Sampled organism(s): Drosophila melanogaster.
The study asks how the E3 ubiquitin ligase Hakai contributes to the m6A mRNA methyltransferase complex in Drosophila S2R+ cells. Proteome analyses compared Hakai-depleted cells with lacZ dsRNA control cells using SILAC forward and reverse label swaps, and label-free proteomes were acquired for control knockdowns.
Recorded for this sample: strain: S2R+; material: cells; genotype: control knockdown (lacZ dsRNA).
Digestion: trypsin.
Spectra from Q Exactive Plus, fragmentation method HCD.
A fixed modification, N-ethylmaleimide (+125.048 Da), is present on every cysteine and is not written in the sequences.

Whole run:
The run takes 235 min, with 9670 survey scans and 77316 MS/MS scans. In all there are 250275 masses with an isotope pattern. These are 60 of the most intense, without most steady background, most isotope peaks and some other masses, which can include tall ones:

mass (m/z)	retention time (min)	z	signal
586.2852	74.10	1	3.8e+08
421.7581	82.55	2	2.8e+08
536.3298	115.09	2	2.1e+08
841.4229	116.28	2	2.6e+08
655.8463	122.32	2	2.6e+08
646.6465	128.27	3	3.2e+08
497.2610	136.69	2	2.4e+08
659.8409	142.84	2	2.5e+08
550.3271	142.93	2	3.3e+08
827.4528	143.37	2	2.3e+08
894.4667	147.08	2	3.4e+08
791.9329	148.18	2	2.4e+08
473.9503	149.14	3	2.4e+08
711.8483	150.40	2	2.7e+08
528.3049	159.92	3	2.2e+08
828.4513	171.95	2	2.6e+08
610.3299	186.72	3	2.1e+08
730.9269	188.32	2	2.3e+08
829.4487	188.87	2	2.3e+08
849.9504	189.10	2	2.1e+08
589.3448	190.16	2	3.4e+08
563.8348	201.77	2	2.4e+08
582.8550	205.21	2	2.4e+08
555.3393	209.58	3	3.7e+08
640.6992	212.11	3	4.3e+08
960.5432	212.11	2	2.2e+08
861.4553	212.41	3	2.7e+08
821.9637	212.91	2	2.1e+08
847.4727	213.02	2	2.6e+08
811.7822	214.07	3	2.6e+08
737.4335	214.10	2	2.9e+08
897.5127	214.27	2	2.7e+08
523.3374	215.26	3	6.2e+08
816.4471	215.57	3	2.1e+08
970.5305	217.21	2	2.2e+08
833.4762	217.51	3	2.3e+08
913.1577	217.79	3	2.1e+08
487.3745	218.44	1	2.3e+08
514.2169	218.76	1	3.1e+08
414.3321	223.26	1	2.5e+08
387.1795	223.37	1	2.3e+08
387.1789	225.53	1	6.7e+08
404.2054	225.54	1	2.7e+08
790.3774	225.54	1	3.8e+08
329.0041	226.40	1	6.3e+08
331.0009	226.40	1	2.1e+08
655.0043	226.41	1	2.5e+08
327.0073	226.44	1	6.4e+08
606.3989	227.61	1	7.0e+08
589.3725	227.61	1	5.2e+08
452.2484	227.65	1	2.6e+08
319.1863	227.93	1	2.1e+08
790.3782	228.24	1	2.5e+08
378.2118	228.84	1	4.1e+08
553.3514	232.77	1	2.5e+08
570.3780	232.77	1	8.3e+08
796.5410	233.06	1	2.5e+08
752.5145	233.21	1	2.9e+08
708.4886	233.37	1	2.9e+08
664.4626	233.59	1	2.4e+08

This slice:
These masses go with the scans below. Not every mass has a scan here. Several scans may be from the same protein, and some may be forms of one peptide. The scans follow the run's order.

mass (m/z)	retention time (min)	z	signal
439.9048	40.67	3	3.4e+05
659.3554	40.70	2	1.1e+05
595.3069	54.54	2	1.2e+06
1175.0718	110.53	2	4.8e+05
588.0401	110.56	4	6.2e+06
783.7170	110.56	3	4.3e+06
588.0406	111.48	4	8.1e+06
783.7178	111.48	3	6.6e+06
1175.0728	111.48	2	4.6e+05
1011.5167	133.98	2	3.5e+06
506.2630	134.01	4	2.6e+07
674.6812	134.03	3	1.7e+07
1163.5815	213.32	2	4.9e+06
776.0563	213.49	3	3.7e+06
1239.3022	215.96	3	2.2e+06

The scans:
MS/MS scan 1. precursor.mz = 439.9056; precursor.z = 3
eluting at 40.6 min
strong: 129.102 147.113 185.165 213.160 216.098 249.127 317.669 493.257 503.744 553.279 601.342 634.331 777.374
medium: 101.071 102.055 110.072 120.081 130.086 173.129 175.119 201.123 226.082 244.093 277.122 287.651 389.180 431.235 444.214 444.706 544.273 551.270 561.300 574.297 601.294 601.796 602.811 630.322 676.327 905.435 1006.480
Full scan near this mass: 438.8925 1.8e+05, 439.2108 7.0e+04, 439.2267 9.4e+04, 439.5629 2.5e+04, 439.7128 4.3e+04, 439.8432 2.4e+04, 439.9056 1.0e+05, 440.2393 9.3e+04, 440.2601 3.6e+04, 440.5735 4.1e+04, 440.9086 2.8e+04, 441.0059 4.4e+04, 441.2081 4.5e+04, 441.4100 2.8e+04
First choice: LVVTQTDEERK
Assignment confidence: 99%
Protein: RNA-binding protein 4F (Rnp4F, Q9W4D2)
Peak identities: a_2 (185.17) | y_9^2 (553.28) | y_8^2 (503.74) | y_1-H2O (129.10) | b_2 (213.16) | y_1 (147.11) | y_6 (777.37) | y_10^2 (602.81) | internal-VT-CO (173.13) | y_7-NH3^2 (444.71) | y_5 (676.33) | y_7 (905.44) | y_7-H2O^2 (444.21) | y_8 (1006.48) | y_4-NH3 (544.27) | imm Q (101.07) | internal-VT (201.12) | imm E (102.06) | y_1-NH3 (130.09) | y_4 (561.30)

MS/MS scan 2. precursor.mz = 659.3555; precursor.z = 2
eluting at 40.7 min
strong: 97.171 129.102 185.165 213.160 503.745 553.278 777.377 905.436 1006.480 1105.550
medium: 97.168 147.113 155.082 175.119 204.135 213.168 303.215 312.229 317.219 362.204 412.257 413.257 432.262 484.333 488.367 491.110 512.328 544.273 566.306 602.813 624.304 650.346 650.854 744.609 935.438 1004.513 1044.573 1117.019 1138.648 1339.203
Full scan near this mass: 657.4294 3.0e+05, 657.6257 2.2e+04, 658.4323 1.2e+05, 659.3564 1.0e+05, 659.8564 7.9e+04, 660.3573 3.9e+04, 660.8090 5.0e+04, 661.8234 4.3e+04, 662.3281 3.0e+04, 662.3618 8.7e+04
The same neutral mass as scan 1, in a different charge state and at about the same time. Recurring here: scan 1's b_2, y_1, y_6, y_7, y_8, y_8^2, y_9^2 and y_10^2.
First choice: LVVTQTDEERK
Assignment confidence: 99%
Protein: RNA-binding protein 4F (Rnp4F, Q9W4D2)
Peak identities: b_2 (213.16) | y_9^2 (553.28) | y_1-H2O (129.10) | y_8 (1006.48) | a_2 (185.17) | y_9 (1105.55) | y_8^2 (503.75) | y_6 (777.38) | y_7 (905.44) | prec-H2O^2 isotope (650.85) | y_10^2 (602.81) | y_3 (432.26) | prec-H2O^2 (650.35) | b_3 (312.23) | y_1 (147.11) | y_2 (303.22) | y_4-NH3 (544.27)

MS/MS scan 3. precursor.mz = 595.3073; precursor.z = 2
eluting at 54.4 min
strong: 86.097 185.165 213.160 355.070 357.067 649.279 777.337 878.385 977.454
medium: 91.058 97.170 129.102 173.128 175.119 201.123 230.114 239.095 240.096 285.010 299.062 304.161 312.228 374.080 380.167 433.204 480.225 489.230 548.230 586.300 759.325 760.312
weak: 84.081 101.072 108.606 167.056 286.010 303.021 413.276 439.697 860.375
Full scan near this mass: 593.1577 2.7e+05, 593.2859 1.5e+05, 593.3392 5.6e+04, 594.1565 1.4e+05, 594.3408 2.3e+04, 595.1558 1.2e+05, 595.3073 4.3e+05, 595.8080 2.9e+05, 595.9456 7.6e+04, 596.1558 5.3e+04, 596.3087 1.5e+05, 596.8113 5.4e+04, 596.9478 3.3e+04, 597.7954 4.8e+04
Compared with scan 1, the neutral mass is about 128.09 Da lighter. Recurring here: scan 1's b_2. Shifted by that mass: that scan's y_4 to 433.20 (y_3 here), y_5 to 548.23 (y_4 here), y_6 to 649.28 (y_5 here), y_7 to 777.34 (y_6 here), y_8 to 878.39 (y_7 here).
First choice: LVVTQTDEER
Assignment confidence: 99%
Protein: RNA-binding protein 4F (Rnp4F, Q9W4D2)
Peak identities: a_2 (185.17) | b_2 (213.16) | y_8 (977.45) | y_7 (878.39) | imm L/I (86.10) | y_5 (649.28) | y_6 (777.34) | internal-VT (201.12) | y_8-H2O^2 (480.23) | b_3 (312.23) | y_1 (175.12) | y_3 (433.20) | internal-VT-CO (173.13) | y_8^2 (489.23) | y_4 (548.23) | y_6-H2O^2 (380.17) | y_2 (304.16) | prec-H2O^2 (586.30) | y_6-NH3 (760.31) | internal-TQ (230.11) | y_6-H2O (759.33) | imm Q (101.07) | y_7^2 (439.70) | y_7-H2O (860.38) | b_4 (413.28)

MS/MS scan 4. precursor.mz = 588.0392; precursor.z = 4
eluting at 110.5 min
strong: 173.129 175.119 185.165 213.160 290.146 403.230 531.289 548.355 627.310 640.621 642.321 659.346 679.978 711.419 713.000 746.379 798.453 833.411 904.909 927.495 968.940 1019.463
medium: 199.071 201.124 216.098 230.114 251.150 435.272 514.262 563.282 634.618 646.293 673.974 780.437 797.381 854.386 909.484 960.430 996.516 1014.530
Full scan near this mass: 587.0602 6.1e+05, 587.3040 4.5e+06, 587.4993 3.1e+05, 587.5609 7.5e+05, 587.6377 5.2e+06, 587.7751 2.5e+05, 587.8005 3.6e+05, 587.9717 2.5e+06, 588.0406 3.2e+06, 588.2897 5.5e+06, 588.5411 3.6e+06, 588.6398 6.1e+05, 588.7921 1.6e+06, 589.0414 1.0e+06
First choice: LVVTQTDEERKAFEEQCAK
Assignment confidence: 90%
Protein: RNA-binding protein 4F (Rnp4F, Q9W4D2)
Peak identities: a_2 (185.17) | y_14^2 (904.91) | y_16^3 (679.98) | y_17^3 (713.00) | y_16^2 (1019.46) | b_2 (213.16) | y_15^2 (968.94) | y_13^2 (854.39) | y_2-NH3 (201.12) | y_15-NH3^2 (960.43) | y_15^3 (646.29)
Further peaks fit a co-eluting peptide: ALIHLYSESSQQIDR [z=3] - y_1 (175.12) | y_2 (290.15) | y_3 (403.23) | b_4 (435.27) | y_4 (531.29) | b_5 (548.36) | y_5 (659.35) | b_6 (711.42) | y_6 (746.38) | b_7 (798.45) | y_7 (833.41) | b_8 (927.50) | b_9 (1014.53)

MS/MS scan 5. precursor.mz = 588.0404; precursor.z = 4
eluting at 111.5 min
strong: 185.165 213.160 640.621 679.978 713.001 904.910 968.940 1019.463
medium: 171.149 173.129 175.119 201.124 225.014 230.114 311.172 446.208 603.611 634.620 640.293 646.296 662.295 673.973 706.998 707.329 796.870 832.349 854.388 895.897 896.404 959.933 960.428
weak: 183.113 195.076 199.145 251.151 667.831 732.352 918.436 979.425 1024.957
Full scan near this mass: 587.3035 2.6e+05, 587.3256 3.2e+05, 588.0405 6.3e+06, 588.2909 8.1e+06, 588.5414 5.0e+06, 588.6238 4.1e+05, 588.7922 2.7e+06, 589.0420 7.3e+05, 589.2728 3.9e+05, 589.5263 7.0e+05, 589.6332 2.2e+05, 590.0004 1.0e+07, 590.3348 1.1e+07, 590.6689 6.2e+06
Same precursor as scan 4. Shared peaks include scan 4's b_2, y_13^2, y_14^2, y_15^2, y_15^3, y_16^2, y_16^3 and y_17^3.
First choice: LVVTQTDEERKAFEEQCAK
Assignment confidence: 99%
Protein: RNA-binding protein 4F (Rnp4F, Q9W4D2)
Peak identities: a_2 (185.17) | y_17^3 (713.00) | y_14^2 (904.91) | y_16^3 (679.98) | b_2 (213.16) | y_16^2 (1019.46) | y_15^2 (968.94) | y_15-NH3^2 (960.43) | y_13^2 (854.39) | y_2-NH3 (201.12) | internal-TQ (230.11) | y_12^2 (796.87) | y_14-NH3^2 (896.40) | internal-VV-CO (171.15) | y_15^3 (646.30) | y_15-H2O^2 (959.93) | y_14^3 (603.61) | y_6 (832.35) | y_14-H2O^2 (895.90) | y_3 (446.21) | y_11^2 (732.35) | y_10^2 (667.83) | y_7 (979.43) | internal-VV (199.15)

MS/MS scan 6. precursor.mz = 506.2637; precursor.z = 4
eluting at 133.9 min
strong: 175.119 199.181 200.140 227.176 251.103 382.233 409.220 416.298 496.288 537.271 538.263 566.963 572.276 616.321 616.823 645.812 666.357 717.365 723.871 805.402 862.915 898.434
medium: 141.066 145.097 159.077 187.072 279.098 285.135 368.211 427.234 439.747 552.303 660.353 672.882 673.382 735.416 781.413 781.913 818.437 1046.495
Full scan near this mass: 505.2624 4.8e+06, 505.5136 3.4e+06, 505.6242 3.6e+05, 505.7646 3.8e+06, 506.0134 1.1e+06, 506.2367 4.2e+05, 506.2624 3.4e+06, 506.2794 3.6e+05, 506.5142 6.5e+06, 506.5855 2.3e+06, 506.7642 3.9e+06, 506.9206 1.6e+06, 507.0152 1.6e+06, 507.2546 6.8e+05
First choice: LLADYDVERPDFGDKLR
Assignment confidence: 99%
Protein: RNA-binding protein 4F (Rnp4F, Q9W4D2)
Peak identities: y_12^2 (723.87) | y_13^2 (805.40) | a_2 (199.18) | y_11^2 (666.36) | y_14^2 (862.92) | y_10^2 (616.82) | y_13^3 (537.27) | y_3-NH3^2 (200.14) | y_1 (175.12) | y_3 (416.30) | y_15^2 (898.43) | internal-DY-CO (251.10) | b_2 (227.18) | y_9^2 (552.30) | y_6 (735.42) | y_6^2 (368.21) | internal-AD (187.07) | internal-AD-CO (159.08) | internal-DY (279.10)

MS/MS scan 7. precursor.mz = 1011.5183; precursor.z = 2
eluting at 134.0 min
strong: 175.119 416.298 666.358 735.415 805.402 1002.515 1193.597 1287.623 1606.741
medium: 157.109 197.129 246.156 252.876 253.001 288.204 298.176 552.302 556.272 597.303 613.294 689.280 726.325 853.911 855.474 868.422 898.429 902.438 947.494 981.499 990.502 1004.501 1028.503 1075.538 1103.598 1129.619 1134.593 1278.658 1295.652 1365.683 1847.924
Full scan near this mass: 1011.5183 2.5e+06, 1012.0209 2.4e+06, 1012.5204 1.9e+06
The same neutral mass as scan 6, at another charge and at about the same time. Shared peaks include that scan's y_1, y_3, y_6, y_9^2, y_11^2, y_13^2 and y_15^2.
First choice: LLADYDVERPDFGDKLR
Assignment confidence: 99%
Protein: RNA-binding protein 4F (Rnp4F, Q9W4D2)
Peak identities: y_13^2 (805.40) | y_3 (416.30) | y_6 (735.42) | b_11 (1287.62) | y_11^2 (666.36) | prec-H2O^2 (1002.52) | b_14 (1606.74) | y_1 (175.12) | y_9^2 (552.30) | y_8 (947.49) | b_9 (1075.54) | y_9 (1103.60) | b_16 (1847.92) | y_1-H2O (157.11) | y_14-H2O^2 (853.91) | y_15^2 (898.43) | y_2 (288.20)

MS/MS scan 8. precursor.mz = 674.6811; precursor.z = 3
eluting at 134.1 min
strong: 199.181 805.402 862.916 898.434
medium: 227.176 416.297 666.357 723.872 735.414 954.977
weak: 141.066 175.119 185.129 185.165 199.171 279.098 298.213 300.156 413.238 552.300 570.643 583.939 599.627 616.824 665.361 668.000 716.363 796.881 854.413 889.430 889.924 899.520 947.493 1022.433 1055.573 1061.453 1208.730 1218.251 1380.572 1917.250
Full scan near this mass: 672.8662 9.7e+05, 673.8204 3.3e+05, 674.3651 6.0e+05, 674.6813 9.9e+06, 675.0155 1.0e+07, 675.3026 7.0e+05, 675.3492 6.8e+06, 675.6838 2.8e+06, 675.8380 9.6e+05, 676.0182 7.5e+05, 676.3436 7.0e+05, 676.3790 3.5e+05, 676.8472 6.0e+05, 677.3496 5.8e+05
Same neutral mass as scan 7, in a different charge state and at about the same time. Shared peaks include that scan's y_1, y_3, y_6, y_8, y_9^2, y_11^2, y_13^2 and y_15^2.
First choice: LLADYDVERPDFGDKLR
Assignment confidence: 99%
Protein: RNA-binding protein 4F (Rnp4F, Q9W4D2)
Peak identities: y_15^2 (898.43) | a_2 (199.18) | y_13^2 (805.40) | y_14^2 (862.92) | b_2 (227.18) | y_16^2 (954.98) | y_11^2 (666.36) | y_3 (416.30) | y_12^2 (723.87) | y_6 (735.41) | y_9^2 (552.30) | y_15-NH3^2 (889.92) | y_10^2 (616.82) | y_1 (175.12) | y_15-H2O^2 (889.43) | b_3 (298.21) | internal-LAD (300.16) | internal-LA (185.13) | b_4 (413.24) | internal-DY (279.10) | y_8 (947.49) | y_13-NH3^2 (796.88)

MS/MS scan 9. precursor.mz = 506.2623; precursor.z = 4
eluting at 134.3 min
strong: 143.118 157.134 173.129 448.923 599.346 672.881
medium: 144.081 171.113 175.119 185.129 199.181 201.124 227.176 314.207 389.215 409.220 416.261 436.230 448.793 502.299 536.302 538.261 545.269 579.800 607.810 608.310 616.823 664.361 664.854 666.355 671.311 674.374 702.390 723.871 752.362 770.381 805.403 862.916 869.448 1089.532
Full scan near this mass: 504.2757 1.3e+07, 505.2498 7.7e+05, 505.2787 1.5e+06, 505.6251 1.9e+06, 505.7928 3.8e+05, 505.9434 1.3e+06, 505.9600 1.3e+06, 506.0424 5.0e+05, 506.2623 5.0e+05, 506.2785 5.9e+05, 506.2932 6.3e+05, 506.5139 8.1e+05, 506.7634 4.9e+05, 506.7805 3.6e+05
The same neutral mass as scan 8, in a different charge state and at about the same time. The peaks in common include scan 8's b_2, y_1, y_10^2, y_11^2, y_12^2, y_13^2 and y_14^2.
First choice: LLADYDVERPDFGDKLR
Assignment confidence: 90%
Protein: RNA-binding protein 4F (Rnp4F, Q9W4D2)
Peak identities: a_2 (199.18) | y_10-NH3^2 (608.31) | y_1 (175.12) | y_13^2 (805.40) | y_12^2 (723.87) | y_14^2 (862.92) | y_11^2 (666.36) | b_2 (227.18) | y_10^2 (616.82)

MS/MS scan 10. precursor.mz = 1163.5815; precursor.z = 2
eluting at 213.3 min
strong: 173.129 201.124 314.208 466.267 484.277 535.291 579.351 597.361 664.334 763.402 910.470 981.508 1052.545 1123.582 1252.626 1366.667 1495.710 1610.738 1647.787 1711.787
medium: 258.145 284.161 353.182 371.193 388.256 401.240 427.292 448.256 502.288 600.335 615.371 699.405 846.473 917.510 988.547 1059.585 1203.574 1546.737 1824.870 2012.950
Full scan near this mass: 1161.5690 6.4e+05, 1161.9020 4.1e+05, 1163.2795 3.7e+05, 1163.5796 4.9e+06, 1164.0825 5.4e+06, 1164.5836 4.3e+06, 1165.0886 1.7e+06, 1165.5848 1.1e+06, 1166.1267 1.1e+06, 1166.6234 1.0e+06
First choice: SLISTITDENEAAAFVEM[Oxidation]LQK
Assignment confidence: 99%
Protein: RNA-binding protein 4F (Rnp4F, Q9W4D2)
Peak identities: y_15 (1711.79) | y_8 (981.51) | b_5-H2O (484.28) | y_5 (664.33) | y_7 (910.47) | y_9 (1052.55) | y_10 (1123.58) | b_2 (201.12) | y_6 (763.40) | b_3 (314.21) | y_14 (1610.74) | y_15-CH4SO (1647.79) | b_6-H2O (597.36) | y_12 (1366.67) | y_4 (535.29) | y_13 (1495.71) | y_11 (1252.63) | a_2 (173.13) | y_16 (1824.87) | y_3 (388.26) | y_8-CH4SO (917.51) | b_5 (502.29) | y_7-CH4SO (846.47) | y_9-CH4SO (988.55) | y_5-CH4SO (600.34) | y_10-CH4SO (1059.59) | b_4 (401.24) | b_11 (1203.57) | b_15-NH3 (1546.74) | y_6-CH4SO (699.41) | y_18 (2012.95) | y_2-NH3 (258.15) | b_6 (615.37)

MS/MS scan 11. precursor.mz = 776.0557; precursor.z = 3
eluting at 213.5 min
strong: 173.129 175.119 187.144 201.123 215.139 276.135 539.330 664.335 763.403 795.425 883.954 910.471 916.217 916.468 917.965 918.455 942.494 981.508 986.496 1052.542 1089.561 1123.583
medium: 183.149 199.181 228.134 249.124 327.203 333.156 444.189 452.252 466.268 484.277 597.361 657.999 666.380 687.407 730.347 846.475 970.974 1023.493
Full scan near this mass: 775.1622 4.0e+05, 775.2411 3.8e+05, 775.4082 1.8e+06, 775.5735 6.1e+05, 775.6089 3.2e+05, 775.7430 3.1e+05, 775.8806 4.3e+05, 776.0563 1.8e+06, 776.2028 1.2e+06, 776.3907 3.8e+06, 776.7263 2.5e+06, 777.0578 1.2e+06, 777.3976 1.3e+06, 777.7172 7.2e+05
Same neutral mass as scan 10, in a different charge state and at about the same time. Recurring here: scan 10's b_2, y_5, y_6, y_7, y_8, y_9 and y_10.
First choice: SLISTITDENEAAAFVEM[Oxidation]LQK
Assignment confidence: 90%
Protein: RNA-binding protein 4F (Rnp4F, Q9W4D2)
Peak identities: b_2 (201.12) | y_6 (763.40) | a_2 (173.13) | y_7 (910.47) | y_8 (981.51) | y_9 (1052.54) | y_5 (664.34) | y_10 (1123.58) | y_7-CH4SO (846.48) | b_6-H2O (597.36) | b_5-H2O (484.28)

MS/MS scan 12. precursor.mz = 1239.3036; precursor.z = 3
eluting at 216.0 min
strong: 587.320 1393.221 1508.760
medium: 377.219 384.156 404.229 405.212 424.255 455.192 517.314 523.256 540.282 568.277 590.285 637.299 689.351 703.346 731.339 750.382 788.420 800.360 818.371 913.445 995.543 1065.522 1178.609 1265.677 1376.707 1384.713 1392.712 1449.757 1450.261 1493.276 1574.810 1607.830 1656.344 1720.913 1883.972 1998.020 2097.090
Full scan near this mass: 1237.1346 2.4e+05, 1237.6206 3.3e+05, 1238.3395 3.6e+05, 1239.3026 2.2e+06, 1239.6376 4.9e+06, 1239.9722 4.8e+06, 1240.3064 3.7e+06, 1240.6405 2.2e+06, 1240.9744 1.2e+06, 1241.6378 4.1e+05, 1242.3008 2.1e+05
First choice: ALGYYYSIPLSEYVVNYLVDQGNVQNHVLWAK
Assignment confidence: 99%
Protein: RNA-binding protein 4F (Rnp4F, Q9W4D2)
Peak identities: y_24^2 (1393.22) | y_13 (1508.76) | y_24-NH3^2 (1384.71) | a_4 (377.22) | y_26^2 (1493.28) | y_14 (1607.83) | internal-PLSEYV (689.35) | y_17 (1998.02) | y_25^2 isotope (1450.26) | y_3 (404.23) | y_15 (1720.91) | y_27^2 (1574.81) | a_5 (540.28) | b_8-H2O (913.45) | y_11 (1265.68) | y_4 (517.31) | b_5 (568.28) | b_4 (405.21) | internal-GYY (384.16) | y_18 (2097.09) | b_7-H2O (800.36) | b_6 (731.34) | y_12-NH3 (1376.71) | y_8 (995.54) | b_7 (818.37) | y_16 (1883.97) | internal-PLSEY (590.29) | y_25^2 (1449.76) | a_6 (703.35) | y_28^2 (1656.34)

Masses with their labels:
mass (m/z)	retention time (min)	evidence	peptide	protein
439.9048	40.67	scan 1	LVVTQTDEERK	Rnp4F
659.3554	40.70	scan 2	LVVTQTDEERK	Rnp4F
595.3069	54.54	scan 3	LVVTQTDEER	Rnp4F
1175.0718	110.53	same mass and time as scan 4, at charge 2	LVVTQTDEERKAFEEQCAK	Rnp4F
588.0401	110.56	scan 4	LVVTQTDEERKAFEEQCAK	Rnp4F
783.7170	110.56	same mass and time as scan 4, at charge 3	LVVTQTDEERKAFEEQCAK	Rnp4F
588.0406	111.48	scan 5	LVVTQTDEERKAFEEQCAK	Rnp4F
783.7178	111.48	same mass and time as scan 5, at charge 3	LVVTQTDEERKAFEEQCAK	Rnp4F
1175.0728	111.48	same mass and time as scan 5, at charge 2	LVVTQTDEERKAFEEQCAK	Rnp4F
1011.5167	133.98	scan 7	LLADYDVERPDFGDKLR	Rnp4F
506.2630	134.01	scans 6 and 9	LLADYDVERPDFGDKLR	Rnp4F
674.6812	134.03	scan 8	LLADYDVERPDFGDKLR	Rnp4F
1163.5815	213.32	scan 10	SLISTITDENEAAAFVEM[Oxidation]LQK	Rnp4F
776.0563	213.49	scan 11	SLISTITDENEAAAFVEM[Oxidation]LQK	Rnp4F
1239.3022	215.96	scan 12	ALGYYYSIPLSEYVVNYLVDQGNVQNHVLWAK	Rnp4F

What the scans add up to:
- Scans 1, 2, 3, 4, 5, 6, 7, 8, 9, 10, 11 and 12: 6 peptides of RNA-binding protein 4F (Rnp4F, Q9W4D2). These scans cover residues 210-298 of its 941 residues.